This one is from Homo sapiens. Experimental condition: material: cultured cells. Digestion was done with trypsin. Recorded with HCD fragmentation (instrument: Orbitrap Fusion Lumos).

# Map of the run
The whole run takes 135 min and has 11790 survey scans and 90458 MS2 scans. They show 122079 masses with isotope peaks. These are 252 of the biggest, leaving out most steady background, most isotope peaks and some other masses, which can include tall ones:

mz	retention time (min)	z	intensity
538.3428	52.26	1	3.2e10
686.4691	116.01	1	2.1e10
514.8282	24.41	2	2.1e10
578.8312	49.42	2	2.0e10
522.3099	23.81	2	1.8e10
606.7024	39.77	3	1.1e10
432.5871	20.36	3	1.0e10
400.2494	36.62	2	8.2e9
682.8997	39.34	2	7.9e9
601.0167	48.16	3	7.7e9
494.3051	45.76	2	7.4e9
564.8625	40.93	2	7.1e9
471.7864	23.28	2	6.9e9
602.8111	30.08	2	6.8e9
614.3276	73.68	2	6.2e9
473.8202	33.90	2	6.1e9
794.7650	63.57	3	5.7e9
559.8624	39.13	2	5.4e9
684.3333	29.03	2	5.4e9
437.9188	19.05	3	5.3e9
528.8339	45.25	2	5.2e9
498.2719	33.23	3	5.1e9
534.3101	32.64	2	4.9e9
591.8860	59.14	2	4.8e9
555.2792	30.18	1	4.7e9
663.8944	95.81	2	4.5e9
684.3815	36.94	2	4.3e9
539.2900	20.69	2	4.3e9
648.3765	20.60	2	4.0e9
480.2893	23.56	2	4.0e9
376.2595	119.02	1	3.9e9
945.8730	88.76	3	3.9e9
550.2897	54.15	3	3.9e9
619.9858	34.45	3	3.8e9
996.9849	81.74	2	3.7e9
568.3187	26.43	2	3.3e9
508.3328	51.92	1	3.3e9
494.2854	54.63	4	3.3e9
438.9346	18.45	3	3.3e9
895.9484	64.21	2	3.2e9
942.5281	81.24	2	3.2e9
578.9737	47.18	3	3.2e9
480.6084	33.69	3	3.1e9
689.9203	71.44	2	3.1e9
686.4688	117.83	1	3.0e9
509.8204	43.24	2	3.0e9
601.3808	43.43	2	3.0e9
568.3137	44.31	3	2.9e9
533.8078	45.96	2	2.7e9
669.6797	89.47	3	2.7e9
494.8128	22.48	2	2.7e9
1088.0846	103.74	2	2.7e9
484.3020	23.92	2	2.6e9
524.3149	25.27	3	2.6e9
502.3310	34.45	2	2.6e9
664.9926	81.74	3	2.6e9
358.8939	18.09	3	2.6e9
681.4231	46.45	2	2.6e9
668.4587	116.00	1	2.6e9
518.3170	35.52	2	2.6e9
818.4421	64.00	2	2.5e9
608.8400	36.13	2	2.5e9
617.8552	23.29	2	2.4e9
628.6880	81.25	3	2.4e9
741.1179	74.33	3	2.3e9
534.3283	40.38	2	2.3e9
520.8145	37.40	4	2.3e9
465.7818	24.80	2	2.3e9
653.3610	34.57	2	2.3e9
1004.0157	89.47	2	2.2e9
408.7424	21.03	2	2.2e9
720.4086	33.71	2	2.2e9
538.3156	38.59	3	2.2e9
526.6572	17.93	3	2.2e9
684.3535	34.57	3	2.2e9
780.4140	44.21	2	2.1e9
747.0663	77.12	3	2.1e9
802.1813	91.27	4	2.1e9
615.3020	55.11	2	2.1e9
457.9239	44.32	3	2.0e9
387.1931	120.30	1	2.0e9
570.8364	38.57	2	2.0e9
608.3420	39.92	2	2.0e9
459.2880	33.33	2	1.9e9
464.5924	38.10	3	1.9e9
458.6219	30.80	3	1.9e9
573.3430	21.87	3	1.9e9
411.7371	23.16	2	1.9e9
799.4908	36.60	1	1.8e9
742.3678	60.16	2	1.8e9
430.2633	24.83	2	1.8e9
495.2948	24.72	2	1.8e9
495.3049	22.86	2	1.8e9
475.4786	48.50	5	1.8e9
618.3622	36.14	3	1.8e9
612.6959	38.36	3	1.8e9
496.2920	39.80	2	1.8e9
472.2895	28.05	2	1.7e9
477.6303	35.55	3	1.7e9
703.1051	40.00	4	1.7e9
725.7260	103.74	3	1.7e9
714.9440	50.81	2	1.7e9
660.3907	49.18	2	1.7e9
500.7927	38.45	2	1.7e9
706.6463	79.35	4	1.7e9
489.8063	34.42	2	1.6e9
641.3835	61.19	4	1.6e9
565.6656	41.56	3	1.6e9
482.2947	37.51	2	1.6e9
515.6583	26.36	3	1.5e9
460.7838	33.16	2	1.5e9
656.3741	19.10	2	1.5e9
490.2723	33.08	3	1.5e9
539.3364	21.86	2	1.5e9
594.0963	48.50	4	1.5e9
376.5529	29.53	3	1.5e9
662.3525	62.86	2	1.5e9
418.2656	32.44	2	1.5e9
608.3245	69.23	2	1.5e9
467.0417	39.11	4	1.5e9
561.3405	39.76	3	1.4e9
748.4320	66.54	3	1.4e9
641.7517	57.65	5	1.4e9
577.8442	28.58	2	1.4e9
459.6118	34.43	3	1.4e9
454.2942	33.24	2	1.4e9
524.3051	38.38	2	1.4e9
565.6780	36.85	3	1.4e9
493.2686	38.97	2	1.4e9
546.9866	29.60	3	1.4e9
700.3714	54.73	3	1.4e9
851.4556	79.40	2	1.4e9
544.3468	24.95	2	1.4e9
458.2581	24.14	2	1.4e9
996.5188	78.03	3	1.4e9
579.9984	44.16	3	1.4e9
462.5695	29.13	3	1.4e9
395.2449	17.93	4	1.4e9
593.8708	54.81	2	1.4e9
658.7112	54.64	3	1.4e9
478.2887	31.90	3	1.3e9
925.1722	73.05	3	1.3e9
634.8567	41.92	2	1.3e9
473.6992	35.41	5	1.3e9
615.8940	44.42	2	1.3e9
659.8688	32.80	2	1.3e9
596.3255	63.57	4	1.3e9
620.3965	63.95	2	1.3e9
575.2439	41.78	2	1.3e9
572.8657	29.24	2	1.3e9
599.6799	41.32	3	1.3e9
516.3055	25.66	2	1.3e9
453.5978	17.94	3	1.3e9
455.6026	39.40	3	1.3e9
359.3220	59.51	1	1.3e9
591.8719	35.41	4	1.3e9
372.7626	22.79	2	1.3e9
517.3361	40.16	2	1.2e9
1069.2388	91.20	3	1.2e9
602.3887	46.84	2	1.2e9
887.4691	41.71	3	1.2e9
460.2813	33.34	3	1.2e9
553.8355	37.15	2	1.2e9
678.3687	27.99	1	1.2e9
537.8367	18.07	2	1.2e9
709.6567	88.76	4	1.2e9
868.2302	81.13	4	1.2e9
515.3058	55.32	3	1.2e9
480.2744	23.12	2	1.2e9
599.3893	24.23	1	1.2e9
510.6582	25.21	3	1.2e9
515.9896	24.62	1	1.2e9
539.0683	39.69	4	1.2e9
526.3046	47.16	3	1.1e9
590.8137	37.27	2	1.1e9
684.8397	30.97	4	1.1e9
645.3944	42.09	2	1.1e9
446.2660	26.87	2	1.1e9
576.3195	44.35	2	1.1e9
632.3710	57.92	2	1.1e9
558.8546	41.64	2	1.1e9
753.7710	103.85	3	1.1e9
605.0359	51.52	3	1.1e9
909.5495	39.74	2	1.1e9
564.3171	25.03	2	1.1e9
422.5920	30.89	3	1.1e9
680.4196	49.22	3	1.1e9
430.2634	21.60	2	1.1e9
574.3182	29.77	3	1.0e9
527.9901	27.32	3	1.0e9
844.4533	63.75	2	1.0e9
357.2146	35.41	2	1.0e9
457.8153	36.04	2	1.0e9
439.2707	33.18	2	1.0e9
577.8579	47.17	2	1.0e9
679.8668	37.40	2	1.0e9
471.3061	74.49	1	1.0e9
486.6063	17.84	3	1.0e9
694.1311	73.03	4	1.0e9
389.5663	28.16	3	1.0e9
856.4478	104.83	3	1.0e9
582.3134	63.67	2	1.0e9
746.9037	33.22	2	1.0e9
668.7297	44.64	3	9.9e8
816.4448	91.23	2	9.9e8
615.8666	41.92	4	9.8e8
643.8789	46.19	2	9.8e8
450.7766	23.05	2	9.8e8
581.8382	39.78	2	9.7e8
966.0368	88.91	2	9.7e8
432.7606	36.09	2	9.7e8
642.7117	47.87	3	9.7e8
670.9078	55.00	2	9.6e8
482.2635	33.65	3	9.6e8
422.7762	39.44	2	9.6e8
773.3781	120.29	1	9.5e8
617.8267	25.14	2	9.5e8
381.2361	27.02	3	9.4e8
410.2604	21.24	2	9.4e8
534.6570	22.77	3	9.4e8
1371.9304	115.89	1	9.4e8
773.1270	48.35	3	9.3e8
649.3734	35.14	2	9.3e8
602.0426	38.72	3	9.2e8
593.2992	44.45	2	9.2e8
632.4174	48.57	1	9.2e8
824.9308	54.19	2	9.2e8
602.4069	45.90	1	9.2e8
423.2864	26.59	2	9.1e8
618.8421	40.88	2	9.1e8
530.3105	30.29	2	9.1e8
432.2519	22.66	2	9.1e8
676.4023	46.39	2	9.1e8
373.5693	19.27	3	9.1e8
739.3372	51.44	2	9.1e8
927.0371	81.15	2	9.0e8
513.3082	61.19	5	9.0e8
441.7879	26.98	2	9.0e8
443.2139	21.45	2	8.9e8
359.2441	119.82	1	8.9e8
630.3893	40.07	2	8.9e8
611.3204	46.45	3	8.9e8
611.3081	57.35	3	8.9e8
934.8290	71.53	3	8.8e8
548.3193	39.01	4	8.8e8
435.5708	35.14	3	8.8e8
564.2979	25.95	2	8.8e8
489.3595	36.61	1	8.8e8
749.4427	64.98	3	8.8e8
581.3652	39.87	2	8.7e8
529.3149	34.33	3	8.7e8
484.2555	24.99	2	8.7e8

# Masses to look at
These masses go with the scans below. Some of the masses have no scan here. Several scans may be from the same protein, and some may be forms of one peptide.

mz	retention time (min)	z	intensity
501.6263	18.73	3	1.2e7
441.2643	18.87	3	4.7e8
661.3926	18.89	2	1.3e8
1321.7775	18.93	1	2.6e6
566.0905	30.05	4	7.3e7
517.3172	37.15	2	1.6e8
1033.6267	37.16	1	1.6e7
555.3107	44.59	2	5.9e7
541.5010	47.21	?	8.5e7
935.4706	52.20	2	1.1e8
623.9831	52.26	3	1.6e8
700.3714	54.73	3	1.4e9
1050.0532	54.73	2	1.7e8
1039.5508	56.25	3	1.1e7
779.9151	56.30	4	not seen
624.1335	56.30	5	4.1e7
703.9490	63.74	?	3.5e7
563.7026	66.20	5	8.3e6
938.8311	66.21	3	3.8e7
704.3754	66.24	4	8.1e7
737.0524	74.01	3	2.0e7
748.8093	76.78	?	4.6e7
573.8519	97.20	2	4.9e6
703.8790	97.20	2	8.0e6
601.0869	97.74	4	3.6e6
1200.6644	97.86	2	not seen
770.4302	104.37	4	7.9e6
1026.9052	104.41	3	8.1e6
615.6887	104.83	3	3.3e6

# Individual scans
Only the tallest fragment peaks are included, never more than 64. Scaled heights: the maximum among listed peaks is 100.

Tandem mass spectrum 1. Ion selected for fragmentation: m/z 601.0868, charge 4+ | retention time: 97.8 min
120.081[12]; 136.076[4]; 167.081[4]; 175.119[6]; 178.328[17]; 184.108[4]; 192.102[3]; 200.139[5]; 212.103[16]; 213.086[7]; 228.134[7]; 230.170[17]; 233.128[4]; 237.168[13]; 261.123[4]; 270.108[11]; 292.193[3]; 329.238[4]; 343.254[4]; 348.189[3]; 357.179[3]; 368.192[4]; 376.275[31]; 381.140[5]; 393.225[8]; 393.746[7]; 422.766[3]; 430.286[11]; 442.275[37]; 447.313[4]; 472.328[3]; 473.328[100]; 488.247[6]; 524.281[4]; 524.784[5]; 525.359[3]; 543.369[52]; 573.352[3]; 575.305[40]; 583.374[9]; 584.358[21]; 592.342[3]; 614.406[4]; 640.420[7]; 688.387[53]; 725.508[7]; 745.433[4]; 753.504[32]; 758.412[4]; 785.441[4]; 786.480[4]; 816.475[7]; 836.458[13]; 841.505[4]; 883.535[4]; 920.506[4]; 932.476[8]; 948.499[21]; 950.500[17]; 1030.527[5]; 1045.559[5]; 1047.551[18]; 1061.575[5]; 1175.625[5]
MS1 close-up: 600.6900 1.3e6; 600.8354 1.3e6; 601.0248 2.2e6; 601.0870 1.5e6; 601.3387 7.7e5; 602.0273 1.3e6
Assignments: Imm-Y 136.076, LN-CO internal 200.139, PD internal 213.086, LN internal 228.134, intact tag 230.170, PY-CO internal 233.128, y2^2 237.168, PY internal 261.123, GPD internal 270.108, b1 329.238, NLE internal 357.179, y1 376.275, y2 473.328, PYLN internal 488.247, b3 575.305, y3-H2O 583.374, y3-NH3 584.358, b4 688.387, b5 785.441, a6 920.506, b6 948.499, b8 1175.625
Likeliest peptide: [+229.1629]-VMDIPYLNLEGPDLQPK[+229.1629] selected as M+1 - 99%
Protein: Poly(A)-specific ribonuclease PARN (PARN, O95453)

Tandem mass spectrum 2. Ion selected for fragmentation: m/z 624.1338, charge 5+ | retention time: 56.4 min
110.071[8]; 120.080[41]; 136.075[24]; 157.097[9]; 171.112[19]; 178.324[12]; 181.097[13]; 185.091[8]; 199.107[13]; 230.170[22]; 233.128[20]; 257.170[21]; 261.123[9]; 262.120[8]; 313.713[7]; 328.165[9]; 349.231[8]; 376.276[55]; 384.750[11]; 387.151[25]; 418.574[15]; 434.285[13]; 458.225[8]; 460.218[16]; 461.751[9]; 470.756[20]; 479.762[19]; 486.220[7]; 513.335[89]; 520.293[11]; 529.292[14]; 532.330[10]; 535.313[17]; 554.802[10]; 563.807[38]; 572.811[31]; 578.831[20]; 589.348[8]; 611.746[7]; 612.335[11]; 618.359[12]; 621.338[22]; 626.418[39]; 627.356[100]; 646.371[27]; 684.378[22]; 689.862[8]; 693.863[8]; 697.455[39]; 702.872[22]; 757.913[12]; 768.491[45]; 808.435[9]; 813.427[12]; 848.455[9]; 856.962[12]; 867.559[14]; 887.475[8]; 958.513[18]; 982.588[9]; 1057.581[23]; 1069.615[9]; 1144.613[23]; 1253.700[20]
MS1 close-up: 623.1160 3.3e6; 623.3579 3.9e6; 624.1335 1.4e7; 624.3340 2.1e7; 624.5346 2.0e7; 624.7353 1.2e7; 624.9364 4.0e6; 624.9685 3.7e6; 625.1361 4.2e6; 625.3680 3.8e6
Assignments: Imm-H 110.071, Imm-F 120.080, Imm-Y 136.075, SP-CO internal 157.097, AV internal 171.112, PT-H2O internal 181.097, SP internal 185.091, PT internal 199.107, intact tag 230.170, PY-CO internal 233.128, y2^2 257.170, PY internal 261.123, FN internal 262.120, y3^2 313.713, y4^2 349.231, y1 376.276, y5^2 384.750, PSSD internal 387.151, y10^3 418.574, y6^2 434.285, PTFN internal 460.218, b9-H2O^2 470.756, b9^2 479.762, PSSDV internal 486.220, y2 513.335, b10-H2O^2 520.293, b10^2 529.292, b3 532.330, y8^2 535.313, b11-H2O^2 563.807, b11^2 572.811, y9^2 578.831, b4 589.348, b12-H2O^2 612.335, b12^2 621.338, y3 626.418, y10^2 627.356, b5 646.371, y11^2 684.378, b13-H2O^2 693.863, y4 697.455, b13^2 702.872, y12^2 757.913, y5 768.491, y13^2 808.435, y14-NH3^2 848.455, y14^2 856.962, y6 867.559, b8 887.475, b9 958.513, y7 982.588, b10 1057.581, y8 1069.615, b11 1144.613, y10 1253.700
Likeliest peptide: SSK[+229.1629]GGPGSAVSPYPTFNPSSDVAALHK[+229.1629] - 99%
Protein: Annexin A1 (ANXA1, P04083)

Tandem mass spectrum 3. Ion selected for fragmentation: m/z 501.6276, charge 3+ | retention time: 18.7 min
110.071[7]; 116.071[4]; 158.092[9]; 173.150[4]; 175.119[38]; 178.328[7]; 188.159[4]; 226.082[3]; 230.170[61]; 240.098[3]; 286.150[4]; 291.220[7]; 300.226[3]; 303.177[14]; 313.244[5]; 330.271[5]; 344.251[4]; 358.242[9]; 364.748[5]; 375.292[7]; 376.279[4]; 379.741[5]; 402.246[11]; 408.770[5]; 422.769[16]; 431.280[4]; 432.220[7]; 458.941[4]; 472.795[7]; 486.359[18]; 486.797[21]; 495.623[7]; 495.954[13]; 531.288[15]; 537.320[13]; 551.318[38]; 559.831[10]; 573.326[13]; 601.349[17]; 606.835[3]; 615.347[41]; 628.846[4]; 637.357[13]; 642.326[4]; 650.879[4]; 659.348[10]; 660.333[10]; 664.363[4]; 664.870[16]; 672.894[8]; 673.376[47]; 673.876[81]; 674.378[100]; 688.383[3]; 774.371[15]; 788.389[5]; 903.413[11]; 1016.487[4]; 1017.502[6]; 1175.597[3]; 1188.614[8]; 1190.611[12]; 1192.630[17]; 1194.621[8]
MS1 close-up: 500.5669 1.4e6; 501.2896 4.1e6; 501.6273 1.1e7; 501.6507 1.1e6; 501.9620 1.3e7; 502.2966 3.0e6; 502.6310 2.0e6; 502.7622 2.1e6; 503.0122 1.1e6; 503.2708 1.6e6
Assignments: y1-NH3 158.092, y1 175.119, intact tag 230.170, b2^2 358.242, y3 402.246, b3^2 422.769, b4^2 486.797, parent-H2O^3 495.623, parent-NH3^3 495.954, y4 531.288, b5^2 551.318, y7^2 573.326, b6-NH3^2 606.835, b6^2 615.347, y5-NH3 642.326, y5 659.348, y6 788.389
Likeliest peptide: [+229.1629]-QK[+229.1629]EQEQVR - 99%
Protein: WAS protein family homolog 2 (WASH2P, Q6VEQ5) (or a close relative)

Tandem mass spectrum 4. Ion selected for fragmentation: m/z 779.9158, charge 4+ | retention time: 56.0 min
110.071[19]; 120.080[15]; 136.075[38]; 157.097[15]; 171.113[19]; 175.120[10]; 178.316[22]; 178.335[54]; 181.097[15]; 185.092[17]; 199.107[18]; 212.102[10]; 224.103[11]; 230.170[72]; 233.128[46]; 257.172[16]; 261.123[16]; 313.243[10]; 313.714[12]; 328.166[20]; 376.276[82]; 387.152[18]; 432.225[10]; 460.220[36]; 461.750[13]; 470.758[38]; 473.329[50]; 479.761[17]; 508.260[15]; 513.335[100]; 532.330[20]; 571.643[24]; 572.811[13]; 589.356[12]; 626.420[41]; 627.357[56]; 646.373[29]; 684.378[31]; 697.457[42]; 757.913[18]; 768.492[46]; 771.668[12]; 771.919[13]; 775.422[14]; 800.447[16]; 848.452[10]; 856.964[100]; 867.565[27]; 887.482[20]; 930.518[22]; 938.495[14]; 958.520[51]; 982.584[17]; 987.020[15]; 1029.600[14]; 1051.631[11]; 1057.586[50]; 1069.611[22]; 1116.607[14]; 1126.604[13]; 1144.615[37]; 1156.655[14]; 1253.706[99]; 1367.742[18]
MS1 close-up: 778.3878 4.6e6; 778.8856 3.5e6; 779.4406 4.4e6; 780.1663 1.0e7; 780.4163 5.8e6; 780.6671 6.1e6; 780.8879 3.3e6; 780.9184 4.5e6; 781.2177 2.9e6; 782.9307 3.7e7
Same neutral mass as scan 2, at another charge and at about the same time. Shared peaks include scan 2's y5, y6, y7, y10, y10^2, y11^2, y12^2 and y14^2.
Assignments: Imm-H 110.071, Imm-F 120.080, Imm-Y 136.075, SP-CO internal 157.097, AV internal 171.113, PT-H2O internal 181.097, SP internal 185.092, PT internal 199.107, NP internal 212.102, intact tag 230.170, PY-CO internal 233.128, y2^2 257.172, PY internal 261.123, y3^2 313.714, y1 376.276, PSSD internal 387.152, PTFN internal 460.220, b9-H2O^2 470.758, b9^2 479.761, y2 513.335, b3 532.330, y14^3 571.643, b11^2 572.811, b4 589.356, y3 626.420, y10^2 627.357, b5 646.373, y11^2 684.378, y4 697.457, y12^2 757.913, y5 768.492, parent-H2O^4 775.422, b7 800.447, y14-NH3^2 848.452, y14^2 856.964, y6 867.565, b8 887.482, a9 930.518, y15^2 938.495, b9 958.520, y7 982.584, y16^2 987.020, b10 1057.586, b11-H2O 1126.604, b11 1144.615, y9 1156.655, y10 1253.706, y11 1367.742
Likeliest peptide: SSK[+229.1629]GGPGSAVSPYPTFNPSSDVAALHK[+229.1629] - 99%
Protein: Annexin A1 (ANXA1, P04083)

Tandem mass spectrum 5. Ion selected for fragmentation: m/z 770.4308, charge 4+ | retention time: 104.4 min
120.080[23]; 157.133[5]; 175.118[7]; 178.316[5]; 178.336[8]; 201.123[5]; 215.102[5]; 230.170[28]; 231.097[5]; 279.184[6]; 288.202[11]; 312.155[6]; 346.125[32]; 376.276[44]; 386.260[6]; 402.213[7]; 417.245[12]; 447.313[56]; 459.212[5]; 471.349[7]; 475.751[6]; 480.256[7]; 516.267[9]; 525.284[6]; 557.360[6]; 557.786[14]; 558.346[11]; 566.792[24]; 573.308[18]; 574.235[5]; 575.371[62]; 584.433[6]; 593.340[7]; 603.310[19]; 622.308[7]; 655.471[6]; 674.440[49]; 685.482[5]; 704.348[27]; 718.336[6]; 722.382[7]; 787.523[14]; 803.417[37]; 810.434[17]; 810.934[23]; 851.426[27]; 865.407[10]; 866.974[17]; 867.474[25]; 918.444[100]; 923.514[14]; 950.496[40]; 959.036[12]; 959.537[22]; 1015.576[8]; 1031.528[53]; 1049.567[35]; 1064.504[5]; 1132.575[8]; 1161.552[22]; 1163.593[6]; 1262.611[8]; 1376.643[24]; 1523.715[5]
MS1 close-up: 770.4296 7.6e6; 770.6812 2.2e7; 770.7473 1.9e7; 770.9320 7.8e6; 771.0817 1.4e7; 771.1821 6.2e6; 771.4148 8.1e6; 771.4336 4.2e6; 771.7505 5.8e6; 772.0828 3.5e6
Assignments: Imm-F 120.080, a2 157.133, y1 175.118, intact tag 230.170, y2 288.202, y3 417.245, b9^2 475.751, b5 480.256, b10^2 525.284, LLK[+229.1629] internal 584.433, b6 593.340, y5 603.310, ALLK[+229.1629] internal 655.471, LLK[+229.1629]T internal 685.482, y6 718.336, b7 722.382, y12^2 810.434, y12^2 iso1 810.934, b8 851.426, y7 865.407, y13^2 866.974, y13^2 iso1 867.474, y14^2 923.514, b9 950.496, y15^2 959.036, y15^2 iso1 959.537, y16^2 1015.576, b10 1049.567, y9 1064.504, y10 1161.552, y11 1262.611
Likeliest peptide: ALTGHLEEVVLALLK[+229.1629]TPAQFDADELR - 99%
Protein: Annexin A1 (ANXA1, P04083)

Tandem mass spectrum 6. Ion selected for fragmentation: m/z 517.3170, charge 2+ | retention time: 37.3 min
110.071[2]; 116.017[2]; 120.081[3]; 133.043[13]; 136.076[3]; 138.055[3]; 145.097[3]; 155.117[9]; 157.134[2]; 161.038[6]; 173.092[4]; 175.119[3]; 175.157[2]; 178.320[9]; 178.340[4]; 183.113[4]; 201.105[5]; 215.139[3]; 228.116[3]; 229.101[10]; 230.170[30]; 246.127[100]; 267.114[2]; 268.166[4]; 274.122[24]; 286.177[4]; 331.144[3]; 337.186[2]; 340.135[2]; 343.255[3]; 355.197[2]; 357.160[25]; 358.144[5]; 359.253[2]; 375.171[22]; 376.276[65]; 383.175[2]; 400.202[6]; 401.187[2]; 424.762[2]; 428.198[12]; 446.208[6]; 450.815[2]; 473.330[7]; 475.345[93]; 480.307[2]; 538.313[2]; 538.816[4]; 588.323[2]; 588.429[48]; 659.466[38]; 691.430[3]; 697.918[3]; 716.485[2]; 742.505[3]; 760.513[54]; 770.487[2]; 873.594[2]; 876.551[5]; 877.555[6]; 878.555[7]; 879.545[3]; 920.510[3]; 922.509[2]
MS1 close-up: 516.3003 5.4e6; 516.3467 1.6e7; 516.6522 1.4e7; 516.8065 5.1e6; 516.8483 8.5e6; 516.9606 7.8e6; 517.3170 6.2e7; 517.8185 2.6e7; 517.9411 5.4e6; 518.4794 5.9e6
Assignments: a1 133.043, TA-CO internal 145.097, TA internal 173.092, LT internal 215.139, intact tag 230.170, a2 246.127, LTA-H2O internal 268.166, b2 274.122, LTA internal 286.177, b3-H2O 357.160, y1-NH3 359.253, b3 375.171, y1 376.276, b4-H2O 428.198, b4 446.208, y2 475.345, y3 588.429, y4 659.466, y5-H2O 742.505, y5 760.513, y6 873.594
Likeliest peptide: C[+57.0215]LTAIVK[+229.1629] - 99%
Protein: Annexin A1 (ANXA1, P04083)

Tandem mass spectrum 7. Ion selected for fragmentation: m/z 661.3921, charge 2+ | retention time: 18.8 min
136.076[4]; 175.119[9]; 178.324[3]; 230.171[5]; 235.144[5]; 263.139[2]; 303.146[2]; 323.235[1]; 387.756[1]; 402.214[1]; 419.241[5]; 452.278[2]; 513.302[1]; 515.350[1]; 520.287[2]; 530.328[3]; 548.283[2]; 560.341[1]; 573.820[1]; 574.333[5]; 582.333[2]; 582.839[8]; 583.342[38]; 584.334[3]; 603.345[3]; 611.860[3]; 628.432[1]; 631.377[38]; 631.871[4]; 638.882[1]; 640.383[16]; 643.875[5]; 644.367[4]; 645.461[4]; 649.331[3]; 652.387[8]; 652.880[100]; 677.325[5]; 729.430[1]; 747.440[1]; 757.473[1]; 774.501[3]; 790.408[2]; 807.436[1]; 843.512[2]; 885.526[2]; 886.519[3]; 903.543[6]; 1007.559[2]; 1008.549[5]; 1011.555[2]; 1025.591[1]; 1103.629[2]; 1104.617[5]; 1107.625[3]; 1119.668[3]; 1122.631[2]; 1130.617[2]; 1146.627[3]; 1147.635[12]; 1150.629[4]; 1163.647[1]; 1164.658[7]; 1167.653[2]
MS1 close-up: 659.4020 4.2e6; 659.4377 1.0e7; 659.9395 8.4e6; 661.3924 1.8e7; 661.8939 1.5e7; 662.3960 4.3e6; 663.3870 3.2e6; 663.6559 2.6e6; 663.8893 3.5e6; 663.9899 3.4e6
Assignments: Imm-Y 136.076, y1 175.119, intact tag 230.171, a2 235.144, b2 263.139, y4^2 387.756, b3-NH3 402.214, b3 419.241, y5^2 452.278, y2-NH3 515.350, a4 520.287, y6^2 530.328, b4 548.283, b7^2 574.333, y7-NH3^2 603.345, y7^2 611.860, y3-NH3 628.432, y3 645.461, a5 649.331, parent-H2O^2 652.387, parent-NH3^2 652.880, b5 677.325, y4-NH3 757.473, y4 774.501, b6 790.408, y5-NH3 886.519, y5 903.543
Likeliest peptide: VYREELK[+229.1629]R - 99%
Protein: Annexin A1 (ANXA1, P04083)

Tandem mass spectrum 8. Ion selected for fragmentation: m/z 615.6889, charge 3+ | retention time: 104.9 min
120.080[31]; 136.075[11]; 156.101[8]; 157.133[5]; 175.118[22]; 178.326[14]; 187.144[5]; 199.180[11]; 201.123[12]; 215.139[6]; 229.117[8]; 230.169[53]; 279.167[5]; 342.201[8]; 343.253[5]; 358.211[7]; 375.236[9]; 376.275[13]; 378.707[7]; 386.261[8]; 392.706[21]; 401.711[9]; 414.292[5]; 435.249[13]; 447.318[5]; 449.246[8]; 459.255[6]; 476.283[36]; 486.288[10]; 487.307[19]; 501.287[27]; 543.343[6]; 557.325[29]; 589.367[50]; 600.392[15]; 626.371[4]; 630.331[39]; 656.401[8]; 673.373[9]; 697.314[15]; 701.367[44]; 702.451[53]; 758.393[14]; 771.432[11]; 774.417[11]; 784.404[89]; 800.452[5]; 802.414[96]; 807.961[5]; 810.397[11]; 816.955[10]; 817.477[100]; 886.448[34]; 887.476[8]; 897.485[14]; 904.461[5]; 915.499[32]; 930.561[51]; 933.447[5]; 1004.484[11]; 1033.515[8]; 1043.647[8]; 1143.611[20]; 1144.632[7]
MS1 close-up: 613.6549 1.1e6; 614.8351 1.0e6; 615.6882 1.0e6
Assignments: y1 175.118, TI-CO internal 187.144, ID-CO internal 201.123, TI internal 215.139, ID internal 229.117, intact tag 230.169, IID internal 342.201, y2-NH3 358.211, y2 375.236, b2 386.261, y3-NH3 459.255, y3 476.283, b3 501.287, y4 589.367, b4 630.331, a5 673.373, b5 701.367, y5 702.451, y13-NH3^2 771.432, a6 774.417, b6-H2O 784.404, y6-NH3 800.452, b6 802.414, y6 817.477, b7-H2O 897.485, b7 915.499, y7 930.561, y8 1043.647, b9 1143.611
Likeliest peptide: [+229.1629]-GVDEATIIDILTK[+72.0211]R - 75%
Protein: Annexin A1 (ANXA1, P04083), if the peptide is right

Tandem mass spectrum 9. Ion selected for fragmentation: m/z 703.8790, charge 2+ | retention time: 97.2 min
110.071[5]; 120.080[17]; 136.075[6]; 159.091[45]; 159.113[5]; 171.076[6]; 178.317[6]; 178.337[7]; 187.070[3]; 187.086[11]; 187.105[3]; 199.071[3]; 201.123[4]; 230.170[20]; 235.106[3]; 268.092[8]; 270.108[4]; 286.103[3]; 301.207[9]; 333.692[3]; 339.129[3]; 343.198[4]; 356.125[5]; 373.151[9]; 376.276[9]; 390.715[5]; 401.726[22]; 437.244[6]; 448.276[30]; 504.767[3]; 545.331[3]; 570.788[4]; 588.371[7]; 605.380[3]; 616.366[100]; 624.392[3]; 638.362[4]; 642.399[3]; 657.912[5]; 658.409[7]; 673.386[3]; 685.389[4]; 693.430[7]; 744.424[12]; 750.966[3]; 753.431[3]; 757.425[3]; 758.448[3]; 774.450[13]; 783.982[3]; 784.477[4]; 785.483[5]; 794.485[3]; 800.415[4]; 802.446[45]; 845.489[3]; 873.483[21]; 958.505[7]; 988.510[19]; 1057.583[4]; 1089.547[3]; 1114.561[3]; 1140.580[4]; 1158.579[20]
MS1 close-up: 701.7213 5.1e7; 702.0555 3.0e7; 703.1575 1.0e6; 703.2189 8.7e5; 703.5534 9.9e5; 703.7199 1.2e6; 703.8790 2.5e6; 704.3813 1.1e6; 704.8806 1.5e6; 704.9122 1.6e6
Assignments: Imm-F 120.080, Imm-W 159.091, AD internal 187.070, intact tag 230.170, b1 301.207, WAD internal 373.151, b2 448.276, b3 545.331, a4 588.371, b4 616.366, a5 774.450, b5 802.446, a6 845.489, b6 873.483, b7 988.510, b9-H2O 1158.579
Likeliest peptide: [+229.1629]-AFPAWADTSVL - 99%
Protein: Methylmalonate-semialdehyde/malonate-semialdehyde dehydrogenase [acylating], mitochondrial (ALDH6A1, Q02252)

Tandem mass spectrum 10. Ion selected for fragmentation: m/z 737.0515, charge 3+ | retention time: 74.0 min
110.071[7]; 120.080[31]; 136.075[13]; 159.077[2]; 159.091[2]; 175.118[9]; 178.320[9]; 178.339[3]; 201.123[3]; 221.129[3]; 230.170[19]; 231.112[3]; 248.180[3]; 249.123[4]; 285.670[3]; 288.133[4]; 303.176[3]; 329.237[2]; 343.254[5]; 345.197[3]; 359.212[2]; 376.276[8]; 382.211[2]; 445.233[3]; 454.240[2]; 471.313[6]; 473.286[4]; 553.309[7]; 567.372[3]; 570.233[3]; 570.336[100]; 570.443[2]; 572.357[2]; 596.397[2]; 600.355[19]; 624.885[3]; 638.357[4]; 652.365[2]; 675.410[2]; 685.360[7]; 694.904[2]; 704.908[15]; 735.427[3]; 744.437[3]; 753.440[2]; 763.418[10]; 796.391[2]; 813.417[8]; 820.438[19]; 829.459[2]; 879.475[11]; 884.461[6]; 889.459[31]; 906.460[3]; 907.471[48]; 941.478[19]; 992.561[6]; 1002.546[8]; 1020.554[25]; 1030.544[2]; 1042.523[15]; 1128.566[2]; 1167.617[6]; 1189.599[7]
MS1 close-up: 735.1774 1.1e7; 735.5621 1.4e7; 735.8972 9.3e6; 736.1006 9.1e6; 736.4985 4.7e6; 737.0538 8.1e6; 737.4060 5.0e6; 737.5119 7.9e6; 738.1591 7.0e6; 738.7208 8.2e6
Assignments: Imm-F 120.080, Imm-Y 136.075, TG internal 159.077, y1 175.118, SI internal 201.123, FT-CO internal 221.129, intact tag 230.170, FT-H2O internal 231.112, FT internal 249.123, y5^2 285.670, y2 303.176, b1 343.254, b2 471.313, y4 473.286, y5-NH3 553.309, y5 570.336, a3 572.357, b3 600.355, y6 685.360, a4 735.427, b4 763.418, y7-NH3 796.391, y7 813.417, b5 820.438, a6 879.475, y8 884.461, b6-H2O 889.459, b6 907.471, y9 941.478, a7 992.561, b7-H2O 1002.546, b7 1020.554, y10 1042.523, b8 1167.617, y11 1189.599
Likeliest peptide: [+229.1629]-LQEYGSIFTGAQDPGLQR - 99%
Protein: WAS protein family homolog 2 (WASH2P, Q6VEQ5) (or a close relative)

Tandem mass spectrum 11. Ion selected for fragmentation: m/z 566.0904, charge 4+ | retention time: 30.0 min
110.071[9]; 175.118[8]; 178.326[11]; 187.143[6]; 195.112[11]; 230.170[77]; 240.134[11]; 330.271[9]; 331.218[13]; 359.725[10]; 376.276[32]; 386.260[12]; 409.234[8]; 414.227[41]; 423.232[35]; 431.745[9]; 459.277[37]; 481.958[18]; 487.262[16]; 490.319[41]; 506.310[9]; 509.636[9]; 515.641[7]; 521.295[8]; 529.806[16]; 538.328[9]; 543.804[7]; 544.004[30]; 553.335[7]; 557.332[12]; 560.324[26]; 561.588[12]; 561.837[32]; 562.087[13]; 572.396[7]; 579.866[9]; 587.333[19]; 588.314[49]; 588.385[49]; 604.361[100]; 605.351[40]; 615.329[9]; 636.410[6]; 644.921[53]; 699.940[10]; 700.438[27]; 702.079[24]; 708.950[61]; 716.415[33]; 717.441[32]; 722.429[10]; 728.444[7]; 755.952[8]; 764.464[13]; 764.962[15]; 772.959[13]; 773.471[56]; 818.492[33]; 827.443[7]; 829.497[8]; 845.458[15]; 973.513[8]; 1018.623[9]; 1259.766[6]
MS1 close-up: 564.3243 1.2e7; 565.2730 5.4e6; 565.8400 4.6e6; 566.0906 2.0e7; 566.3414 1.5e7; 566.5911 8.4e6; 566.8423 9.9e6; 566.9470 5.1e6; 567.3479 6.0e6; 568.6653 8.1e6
Assignments: intact tag 230.170, y1 376.276, parent-H2O^4 561.588, parent-NH3^4 561.837, parent-NH3^4 iso1 562.087, y8-H2O^2 699.940, y8-NH3^2 700.438, y8^2 708.950, b5 716.415, b10-H2O^2 755.952, y9-H2O^2 764.464, b10^2 764.962, y9^2 773.471, b6-H2O 827.443, b6 845.458
Likeliest peptide: [+229.1629]-SQISAEARVK[+229.1629]DIEK[+229.1629] - 35%
Protein: Girdin (CCDC88A, Q3V6T2), if the peptide is right

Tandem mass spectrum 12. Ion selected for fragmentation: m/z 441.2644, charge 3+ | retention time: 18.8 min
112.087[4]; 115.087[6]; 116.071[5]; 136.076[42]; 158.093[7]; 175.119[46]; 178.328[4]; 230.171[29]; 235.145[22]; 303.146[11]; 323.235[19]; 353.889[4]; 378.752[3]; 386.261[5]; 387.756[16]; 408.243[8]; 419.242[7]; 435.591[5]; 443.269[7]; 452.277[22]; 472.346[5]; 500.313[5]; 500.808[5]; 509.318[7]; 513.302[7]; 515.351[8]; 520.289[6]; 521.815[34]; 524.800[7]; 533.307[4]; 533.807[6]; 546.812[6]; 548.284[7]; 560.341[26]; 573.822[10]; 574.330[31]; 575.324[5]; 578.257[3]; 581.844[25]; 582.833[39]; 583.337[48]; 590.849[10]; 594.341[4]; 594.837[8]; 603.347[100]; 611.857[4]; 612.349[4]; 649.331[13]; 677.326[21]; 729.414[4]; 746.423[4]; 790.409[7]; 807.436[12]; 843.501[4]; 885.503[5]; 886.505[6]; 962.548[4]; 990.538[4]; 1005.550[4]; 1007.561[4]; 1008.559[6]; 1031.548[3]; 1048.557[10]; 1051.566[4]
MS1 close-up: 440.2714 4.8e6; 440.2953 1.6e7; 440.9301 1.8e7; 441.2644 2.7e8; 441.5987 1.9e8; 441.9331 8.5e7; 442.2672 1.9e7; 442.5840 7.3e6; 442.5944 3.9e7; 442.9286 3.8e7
The same neutral mass as scan 7, at another charge and at about the same time. The peaks in common include that scan's b3, b4, b5, b6, y1, y4^2, y5^2 and y7^2.
Assignments: Imm-R-NH3 112.087, Imm-Y 136.076, y1-NH3 158.093, y1 175.119, intact tag 230.171, a2 235.145, y3^2 323.235, y6^3 353.889, y4-H2O^2 378.752, y4^2 387.756, y7^3 408.243, b3 419.242, parent-NH3^3 435.591, y5-H2O^2 443.269, y5^2 452.277, y2-NH3 515.351, a4 520.289, y6-NH3^2 521.815, b4 548.284, YREE internal 578.257, y7-NH3^2 603.347, y7^2 611.857, a5 649.331, b5 677.326, b6 790.409
Likeliest peptide: VYREELK[+229.1629]R - 99%
Protein: Annexin A1 (ANXA1, P04083)

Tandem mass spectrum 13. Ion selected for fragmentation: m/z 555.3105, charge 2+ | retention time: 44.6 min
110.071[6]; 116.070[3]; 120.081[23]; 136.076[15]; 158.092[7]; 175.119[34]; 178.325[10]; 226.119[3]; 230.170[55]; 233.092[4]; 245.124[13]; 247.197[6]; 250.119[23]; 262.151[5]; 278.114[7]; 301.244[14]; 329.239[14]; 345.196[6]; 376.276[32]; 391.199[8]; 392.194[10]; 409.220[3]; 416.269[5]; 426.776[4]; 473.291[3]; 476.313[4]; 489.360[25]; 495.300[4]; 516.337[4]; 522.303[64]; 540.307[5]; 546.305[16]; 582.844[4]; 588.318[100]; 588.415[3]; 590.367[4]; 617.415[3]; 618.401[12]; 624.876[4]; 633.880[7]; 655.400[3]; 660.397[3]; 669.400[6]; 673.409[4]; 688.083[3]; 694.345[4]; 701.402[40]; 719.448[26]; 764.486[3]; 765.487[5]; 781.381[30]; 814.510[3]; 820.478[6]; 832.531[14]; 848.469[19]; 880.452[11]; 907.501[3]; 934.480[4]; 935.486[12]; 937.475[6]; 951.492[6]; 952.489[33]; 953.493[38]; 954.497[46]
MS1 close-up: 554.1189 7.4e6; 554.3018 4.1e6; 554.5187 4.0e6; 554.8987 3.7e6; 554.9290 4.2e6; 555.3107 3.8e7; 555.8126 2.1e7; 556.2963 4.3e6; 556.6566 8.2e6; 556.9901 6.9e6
Assignments: Imm-F 120.081, y1-NH3 158.092, y1 175.119, intact tag 230.170, y2-NH3 245.124, y2 262.151, a1 301.244, b1 329.239, y7^2 391.199, y3-NH3 392.194, y3 409.220, b2 416.269, b3 473.291, y4 522.303, parent-H2O^2 546.305, b4 588.318, a5 673.409, y6 694.345, b5 701.402, y7 781.381, a6 820.478, b6 848.469
Likeliest peptide: [+229.1629]-VSGDIFSR - 99%
Protein: WAS protein family homolog 2 (WASH2P, Q6VEQ5) (or a close relative)

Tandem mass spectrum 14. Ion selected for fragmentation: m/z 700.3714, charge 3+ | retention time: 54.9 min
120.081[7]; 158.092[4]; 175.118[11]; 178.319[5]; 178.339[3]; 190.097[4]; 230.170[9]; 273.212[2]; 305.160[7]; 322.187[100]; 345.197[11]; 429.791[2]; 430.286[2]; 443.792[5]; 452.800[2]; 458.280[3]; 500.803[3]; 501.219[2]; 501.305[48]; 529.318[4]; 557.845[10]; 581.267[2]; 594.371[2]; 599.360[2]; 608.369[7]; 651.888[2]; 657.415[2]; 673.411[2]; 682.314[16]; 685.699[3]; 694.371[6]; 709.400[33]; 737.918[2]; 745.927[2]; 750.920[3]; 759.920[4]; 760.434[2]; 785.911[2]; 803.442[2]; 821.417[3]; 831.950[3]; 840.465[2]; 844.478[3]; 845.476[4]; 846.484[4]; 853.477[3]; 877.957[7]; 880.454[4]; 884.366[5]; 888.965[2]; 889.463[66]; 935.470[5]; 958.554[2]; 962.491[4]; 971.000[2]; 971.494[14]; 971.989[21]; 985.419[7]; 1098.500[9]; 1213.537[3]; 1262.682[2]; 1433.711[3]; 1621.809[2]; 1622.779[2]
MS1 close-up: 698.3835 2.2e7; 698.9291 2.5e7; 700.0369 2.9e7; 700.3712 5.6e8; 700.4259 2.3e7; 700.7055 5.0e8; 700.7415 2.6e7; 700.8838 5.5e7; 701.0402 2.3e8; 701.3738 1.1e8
Assignments: Imm-F 120.081, y1-NH3 158.092, y1 175.118, intact tag 230.170, y2-NH3 305.160, y2 322.187, b1 345.197, a2 430.286, b4^2 443.792, b2 458.280, b5^2 501.305, b3 529.318, b6^2 557.845, y5 581.267, b7-H2O^2 599.360, b7^2 608.369, b8^2 651.888, LAK[+229.1629]D internal 657.415, y6 682.314, parent-H2O^3 694.371, b9^2 709.400, b10-H2O^2 750.920, b10^2 759.920, b11^2 803.442, y13^2 821.417, b12^2 831.950, y14^2 877.957, b13-H2O^2 880.454, y8 884.366, b13^2 889.463, y9 985.419, y10 1098.500, y11 1213.537
Likeliest peptide: [+229.1629]-DLAK[+229.1629]DITSDTSGDFR - 99%
Protein: Annexin A1 (ANXA1, P04083)

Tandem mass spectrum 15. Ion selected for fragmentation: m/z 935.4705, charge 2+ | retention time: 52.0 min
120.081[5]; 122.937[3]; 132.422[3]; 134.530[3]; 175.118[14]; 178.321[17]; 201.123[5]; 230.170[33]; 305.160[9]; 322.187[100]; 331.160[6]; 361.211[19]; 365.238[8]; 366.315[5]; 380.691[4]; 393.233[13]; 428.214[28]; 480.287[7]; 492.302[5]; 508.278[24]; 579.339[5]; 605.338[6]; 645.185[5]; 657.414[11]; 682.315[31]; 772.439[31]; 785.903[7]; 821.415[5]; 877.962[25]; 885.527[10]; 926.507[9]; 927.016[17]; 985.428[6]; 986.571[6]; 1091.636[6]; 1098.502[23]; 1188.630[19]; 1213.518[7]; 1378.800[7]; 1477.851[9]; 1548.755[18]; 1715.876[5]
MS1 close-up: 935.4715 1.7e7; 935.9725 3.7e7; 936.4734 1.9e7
Against scan 14, the neutral mass is about 229.17 Da lighter. Shared peaks include scan 14's y1, y2, y6, y9, y10, y11, y13^2 and y14^2.
Assignments: Imm-F 120.081, y1 175.118, a2 201.123, intact tag 230.170, y2-NH3 305.160, y2 322.187, b4 657.414, y6 682.315, b5 772.439, y12^2 785.903, y13^2 821.415, y14^2 877.962, b6 885.527, y9 985.428, b7 986.571, y10 1098.502, b9 1188.630, y11 1213.518, b13 1548.755
Likeliest peptide: DLAK[+229.1629]DITSDTSGDFR - 99%
Protein: Annexin A1 (ANXA1, P04083)

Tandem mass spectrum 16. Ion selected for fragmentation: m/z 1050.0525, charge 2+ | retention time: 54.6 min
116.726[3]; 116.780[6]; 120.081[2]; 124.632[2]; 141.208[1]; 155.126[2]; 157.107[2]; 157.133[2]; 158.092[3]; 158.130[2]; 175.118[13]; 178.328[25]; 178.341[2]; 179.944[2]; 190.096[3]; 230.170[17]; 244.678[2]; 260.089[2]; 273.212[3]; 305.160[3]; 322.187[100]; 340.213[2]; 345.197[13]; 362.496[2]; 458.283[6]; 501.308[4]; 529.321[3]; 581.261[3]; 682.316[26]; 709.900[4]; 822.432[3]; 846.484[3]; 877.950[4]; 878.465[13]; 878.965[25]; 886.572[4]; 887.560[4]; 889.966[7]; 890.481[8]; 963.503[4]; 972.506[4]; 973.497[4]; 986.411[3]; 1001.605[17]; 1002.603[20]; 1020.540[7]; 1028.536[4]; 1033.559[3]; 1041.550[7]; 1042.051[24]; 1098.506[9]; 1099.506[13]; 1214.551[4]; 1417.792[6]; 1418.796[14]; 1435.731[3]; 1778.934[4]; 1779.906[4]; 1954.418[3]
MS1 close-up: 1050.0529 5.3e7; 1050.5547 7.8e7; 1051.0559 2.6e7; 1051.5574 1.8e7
The same neutral mass as scan 14, at another charge and at about the same time. Shared peaks include that scan's b2, b3, y1, y2, y5, y6, y10 and y14^2.
Assignments: Imm-F 120.081, y1-H2O 157.107, y1-NH3 158.092, y1 175.118, intact tag 230.170, SGD internal 260.089, y2-NH3 305.160, y2 322.187, b1 345.197, b2 458.283, b3 529.321, y5 581.261, y6 682.316, y14^2 877.950, b4 886.572, b5 1001.605, b5 iso1 1002.603, parent-NH3^2 1041.550, y10 1098.506, b9 1417.792
Likeliest peptide: [+229.1629]-DLAK[+229.1629]DITSDTSGDFR - 99%
Protein: Annexin A1 (ANXA1, P04083)

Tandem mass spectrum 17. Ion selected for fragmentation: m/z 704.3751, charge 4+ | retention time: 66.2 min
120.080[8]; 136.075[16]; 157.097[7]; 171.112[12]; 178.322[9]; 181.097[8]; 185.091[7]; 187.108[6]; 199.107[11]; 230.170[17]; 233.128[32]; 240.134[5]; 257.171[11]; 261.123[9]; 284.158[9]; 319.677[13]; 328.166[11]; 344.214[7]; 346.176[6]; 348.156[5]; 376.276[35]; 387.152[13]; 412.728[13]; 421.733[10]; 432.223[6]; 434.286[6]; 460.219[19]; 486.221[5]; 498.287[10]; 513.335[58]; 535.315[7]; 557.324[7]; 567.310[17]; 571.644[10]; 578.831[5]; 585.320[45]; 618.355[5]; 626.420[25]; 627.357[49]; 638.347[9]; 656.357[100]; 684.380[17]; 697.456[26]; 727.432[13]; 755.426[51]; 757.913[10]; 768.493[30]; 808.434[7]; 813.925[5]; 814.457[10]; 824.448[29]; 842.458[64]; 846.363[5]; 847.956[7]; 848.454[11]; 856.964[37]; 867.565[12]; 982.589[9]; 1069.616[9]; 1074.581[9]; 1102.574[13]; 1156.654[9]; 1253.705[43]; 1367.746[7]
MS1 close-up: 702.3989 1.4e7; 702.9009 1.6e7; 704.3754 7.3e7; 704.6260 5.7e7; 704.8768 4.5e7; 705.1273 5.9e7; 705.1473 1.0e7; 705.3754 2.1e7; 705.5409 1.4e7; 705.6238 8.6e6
Against scan 2, this peptide measures about 302.16 Da lighter. Recurring here: scan 2's y8^2, y9^2, y10, y10^2, y11^2, y12^2, y13^2 and y14^2. Shifted by that mass: scan 2's b5 to 344.214 (b2 here), b8 to 585.320 (b5 here), b9 to 656.357 (b6 here), b10 to 755.426 (b7 here), b11 to 842.458 (b8 here).
Assignments: Imm-F 120.080, Imm-Y 136.075, SP-CO internal 157.097, AV internal 171.112, PT-H2O internal 181.097, SP internal 185.091, VS internal 187.108, PT internal 199.107, intact tag 230.170, PY-CO internal 233.128, y2^2 257.171, PY internal 261.123, VSP internal 284.158, PTF-H2O internal 328.166, b2 344.214, PTF internal 346.176, SPY internal 348.156, y1 376.276, PSSD internal 387.152, y6^2 434.286, PTFN internal 460.219, PSSDV internal 486.221, b4 498.287, y2 513.335, y8^2 535.315, a5 557.324, b5-H2O 567.310, y14^3 571.644, y9^2 578.831, b5 585.320, y10-H2O^2 618.355, y3 626.420, y10^2 627.357, b6-H2O 638.347, b6 656.357, y11^2 684.380, y4 697.456, a7 727.432, b7 755.426, y12^2 757.913, y5 768.493, y13^2 808.434, a8 814.457, b8-H2O 824.448, b8 842.458, y14-H2O^2 847.956, y14-NH3^2 848.454, y14^2 856.964, y6 867.565, y7 982.589, y8 1069.616, a10 1074.581, b10 1102.574, y9 1156.654, y10 1253.705, y11 1367.746
Likeliest peptide: [+229.1629]-GGPGSAVSPYPTFNPSSDVAALHK[+229.1629] - 99%
Protein: Annexin A1 (ANXA1, P04083)

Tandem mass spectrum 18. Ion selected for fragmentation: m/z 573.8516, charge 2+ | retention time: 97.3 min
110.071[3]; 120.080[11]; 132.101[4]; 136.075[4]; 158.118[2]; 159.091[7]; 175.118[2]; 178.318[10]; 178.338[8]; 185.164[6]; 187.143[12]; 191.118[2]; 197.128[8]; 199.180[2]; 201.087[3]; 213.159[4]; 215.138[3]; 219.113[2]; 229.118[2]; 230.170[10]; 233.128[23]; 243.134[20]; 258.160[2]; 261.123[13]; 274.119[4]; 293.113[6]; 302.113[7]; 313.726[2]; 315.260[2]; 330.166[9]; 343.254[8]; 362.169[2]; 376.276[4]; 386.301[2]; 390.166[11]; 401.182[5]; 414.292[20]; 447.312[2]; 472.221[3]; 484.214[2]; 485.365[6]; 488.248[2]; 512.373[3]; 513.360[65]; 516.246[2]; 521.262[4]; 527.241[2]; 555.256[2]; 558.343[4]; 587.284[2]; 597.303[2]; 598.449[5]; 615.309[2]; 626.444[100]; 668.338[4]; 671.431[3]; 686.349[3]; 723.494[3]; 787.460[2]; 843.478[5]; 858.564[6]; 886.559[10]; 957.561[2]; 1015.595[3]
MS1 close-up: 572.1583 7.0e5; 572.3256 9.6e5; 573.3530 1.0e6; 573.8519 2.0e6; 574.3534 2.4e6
Assignments: y1 132.101, Imm-Y 136.075, VL-CO internal 185.164, VL internal 213.159, intact tag 230.170, PY-CO internal 233.128, y2-H2O 243.134, PY internal 261.123, YE internal 293.113, a1 315.260, b1 343.254, a2 386.301, PYE internal 390.166, b2 414.292, a3 485.365, b3 513.360, y4 521.262, a4 598.449, b4 626.444, b5 723.494, a6 858.564, b6 886.559, b7 1015.595
Likeliest peptide: [+229.1629]-LAVLPYEL - 99%
Protein: RNA-binding protein NOB1 (NOB1, Q9ULX3)

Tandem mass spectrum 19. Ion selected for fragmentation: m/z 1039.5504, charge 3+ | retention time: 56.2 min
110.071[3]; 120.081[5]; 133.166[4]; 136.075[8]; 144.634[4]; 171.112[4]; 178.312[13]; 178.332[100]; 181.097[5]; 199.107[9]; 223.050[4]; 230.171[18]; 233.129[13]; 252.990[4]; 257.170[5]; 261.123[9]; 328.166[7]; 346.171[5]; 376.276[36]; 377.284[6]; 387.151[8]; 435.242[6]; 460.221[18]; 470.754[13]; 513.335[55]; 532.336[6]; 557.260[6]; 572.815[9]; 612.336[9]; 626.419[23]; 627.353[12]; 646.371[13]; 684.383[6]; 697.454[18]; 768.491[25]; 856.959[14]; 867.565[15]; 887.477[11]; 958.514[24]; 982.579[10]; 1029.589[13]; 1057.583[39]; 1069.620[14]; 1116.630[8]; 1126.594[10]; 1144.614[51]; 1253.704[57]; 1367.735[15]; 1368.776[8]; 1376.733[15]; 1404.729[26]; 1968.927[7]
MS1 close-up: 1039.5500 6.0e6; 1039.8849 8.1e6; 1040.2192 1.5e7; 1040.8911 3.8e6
Same neutral mass as scan 2, at another charge and at about the same time. Shared peaks include that scan's y5, y6, y7, y8, y10, y10^2, y11^2 and y14^2.
Assignments: Imm-H 110.071, Imm-F 120.081, Imm-Y 136.075, AV internal 171.112, PT-H2O internal 181.097, PT internal 199.107, intact tag 230.171, PY-CO internal 233.129, y2^2 257.170, PY internal 261.123, y1 376.276, PSSD internal 387.151, b8-H2O^2 435.242, PTFN internal 460.221, b9-H2O^2 470.754, y2 513.335, PSSDVA internal 557.260, b11^2 572.815, b12-H2O^2 612.336, y3 626.419, y10^2 627.353, b5 646.371, y11^2 684.383, y4 697.454, y5 768.491, y14^2 856.959, y6 867.565, b8 887.477, b9 958.514, y7 982.579, a10 1029.589, b10 1057.583, y8 1069.620, b11-H2O 1126.594, b11 1144.614, y10 1253.704, y11 1367.735, a13 1376.733, b13 1404.729
Likeliest peptide: SSK[+229.1629]GGPGSAVSPYPTFNPSSDVAALHK[+229.1629] - 99%
Protein: Annexin A1 (ANXA1, P04083)

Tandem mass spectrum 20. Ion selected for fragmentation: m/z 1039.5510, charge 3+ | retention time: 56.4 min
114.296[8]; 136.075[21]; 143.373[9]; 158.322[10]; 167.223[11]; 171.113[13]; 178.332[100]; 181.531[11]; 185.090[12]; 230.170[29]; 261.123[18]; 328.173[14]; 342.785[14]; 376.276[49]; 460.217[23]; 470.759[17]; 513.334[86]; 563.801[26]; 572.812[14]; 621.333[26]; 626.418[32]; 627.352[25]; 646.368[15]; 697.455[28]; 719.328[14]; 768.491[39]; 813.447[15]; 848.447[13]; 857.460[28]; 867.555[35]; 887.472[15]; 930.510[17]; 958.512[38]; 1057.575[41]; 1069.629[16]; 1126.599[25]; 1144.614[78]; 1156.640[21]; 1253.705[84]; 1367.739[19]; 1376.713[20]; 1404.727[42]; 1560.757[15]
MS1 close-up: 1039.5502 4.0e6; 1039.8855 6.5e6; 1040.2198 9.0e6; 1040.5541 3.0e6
Same neutral mass as scan 2, in a different charge state and at about the same time. Recurring here: that scan's y2, y3, y4, y5, y6, y8, y10 and y10^2.
Assignments: Imm-Y 136.075, AV internal 171.113, SP internal 185.090, intact tag 230.170, PY internal 261.123, y1 376.276, PTFN internal 460.217, b9-H2O^2 470.759, y2 513.334, b11-H2O^2 563.801, b11^2 572.812, b12^2 621.333, y3 626.418, y10^2 627.352, b5 646.368, y4 697.455, y5 768.491, y14-NH3^2 848.447, y6 867.555, b8 887.472, b9 958.512, b10 1057.575, y8 1069.629, b11-H2O 1126.599, b11 1144.614, y9 1156.640, y10 1253.705, y11 1367.739, b13 1404.727
Likeliest peptide: SSK[+229.1629]GGPGSAVSPYPTFNPSSDVAALHK[+229.1629] - 99%
Protein: Annexin A1 (ANXA1, P04083)

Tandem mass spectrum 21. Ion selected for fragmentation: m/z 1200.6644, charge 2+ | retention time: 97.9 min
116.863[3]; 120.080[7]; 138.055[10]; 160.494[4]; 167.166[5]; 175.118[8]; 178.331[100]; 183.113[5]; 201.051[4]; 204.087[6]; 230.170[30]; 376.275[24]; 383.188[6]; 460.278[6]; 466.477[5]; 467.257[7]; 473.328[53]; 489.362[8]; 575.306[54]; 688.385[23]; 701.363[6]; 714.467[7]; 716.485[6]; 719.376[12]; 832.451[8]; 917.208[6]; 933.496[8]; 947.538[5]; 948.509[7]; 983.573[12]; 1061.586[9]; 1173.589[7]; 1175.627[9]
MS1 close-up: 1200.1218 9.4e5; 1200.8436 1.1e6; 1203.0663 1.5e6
Assignments: intact tag 230.170, y1 376.275, b2 460.278, y2 473.328, b3 575.306, b4 688.385, y4 714.467, b6 948.509, y7 983.573, b7 1061.586, b8 1175.627
Likeliest peptide: [+229.1629]-VMDIPYLNLEGPDLQPK[+229.1629] - 99%
Protein: Poly(A)-specific ribonuclease PARN (PARN, O95453)

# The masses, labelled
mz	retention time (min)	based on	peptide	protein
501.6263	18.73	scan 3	[+229.1629]-QK[+229.1629]EQEQVR	WASH2P (or a close relative)
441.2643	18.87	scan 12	VYREELK[+229.1629]R	ANXA1
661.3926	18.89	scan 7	VYREELK[+229.1629]R	ANXA1
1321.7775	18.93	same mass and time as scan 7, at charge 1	VYREELK[+229.1629]R	ANXA1
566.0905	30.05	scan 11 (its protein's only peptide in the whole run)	[+229.1629]-SQISAEARVK[+229.1629]DIEK[+229.1629] (only a guess)	CCDC88A, if the peptide is right (rests on one peptide)
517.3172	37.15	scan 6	C[+57.0215]LTAIVK[+229.1629]	ANXA1
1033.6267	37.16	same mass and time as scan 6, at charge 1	C[+57.0215]LTAIVK[+229.1629]	ANXA1
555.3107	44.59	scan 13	[+229.1629]-VSGDIFSR	WASH2P (or a close relative)
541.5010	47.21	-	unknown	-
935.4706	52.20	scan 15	DLAK[+229.1629]DITSDTSGDFR	ANXA1
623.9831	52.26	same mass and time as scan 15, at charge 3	DLAK[+229.1629]DITSDTSGDFR	ANXA1
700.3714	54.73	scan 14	[+229.1629]-DLAK[+229.1629]DITSDTSGDFR	ANXA1
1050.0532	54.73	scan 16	[+229.1629]-DLAK[+229.1629]DITSDTSGDFR	ANXA1
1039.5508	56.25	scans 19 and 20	SSK[+229.1629]GGPGSAVSPYPTFNPSSDVAALHK[+229.1629]	ANXA1
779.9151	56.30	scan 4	SSK[+229.1629]GGPGSAVSPYPTFNPSSDVAALHK[+229.1629]	ANXA1
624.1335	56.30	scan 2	SSK[+229.1629]GGPGSAVSPYPTFNPSSDVAALHK[+229.1629]	ANXA1
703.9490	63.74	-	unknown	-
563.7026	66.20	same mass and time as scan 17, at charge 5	[+229.1629]-GGPGSAVSPYPTFNPSSDVAALHK[+229.1629]	ANXA1
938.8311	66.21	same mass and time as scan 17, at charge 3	[+229.1629]-GGPGSAVSPYPTFNPSSDVAALHK[+229.1629]	ANXA1
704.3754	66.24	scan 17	[+229.1629]-GGPGSAVSPYPTFNPSSDVAALHK[+229.1629]	ANXA1
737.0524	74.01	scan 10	[+229.1629]-LQEYGSIFTGAQDPGLQR	WASH2P (or a close relative)
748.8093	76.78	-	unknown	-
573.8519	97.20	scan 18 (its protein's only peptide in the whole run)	[+229.1629]-LAVLPYEL	NOB1 (rests on one peptide)
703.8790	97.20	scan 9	[+229.1629]-AFPAWADTSVL	ALDH6A1
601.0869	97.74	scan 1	[+229.1629]-VMDIPYLNLEGPDLQPK[+229.1629] selected as M+1	PARN
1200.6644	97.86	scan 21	[+229.1629]-VMDIPYLNLEGPDLQPK[+229.1629]	PARN
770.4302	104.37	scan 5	ALTGHLEEVVLALLK[+229.1629]TPAQFDADELR	ANXA1
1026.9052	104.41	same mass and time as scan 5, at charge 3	ALTGHLEEVVLALLK[+229.1629]TPAQFDADELR	ANXA1
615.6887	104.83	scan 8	[+229.1629]-GVDEATIIDILTK[+72.0211]R (uncertain)	ANXA1, if the peptide is right

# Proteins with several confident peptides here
- Scans 2, 4, 5, 6, 7, 12, 14, 15, 16, 17, 19 and 20: 6 peptides of Annexin A1 (ANXA1, P04083). These scans cover residues 27-53, 99-124, 155-177 and 263-269 of its 346 residues. Scan 8 may belong here too.
- Scans 3, 10 and 13: 3 peptides of WAS protein family homolog 2 (WASH2P, Q6VEQ5). These scans cover residues 43-50, 100-117 and 393-400 of its 465 residues. Each could also come from a close relative.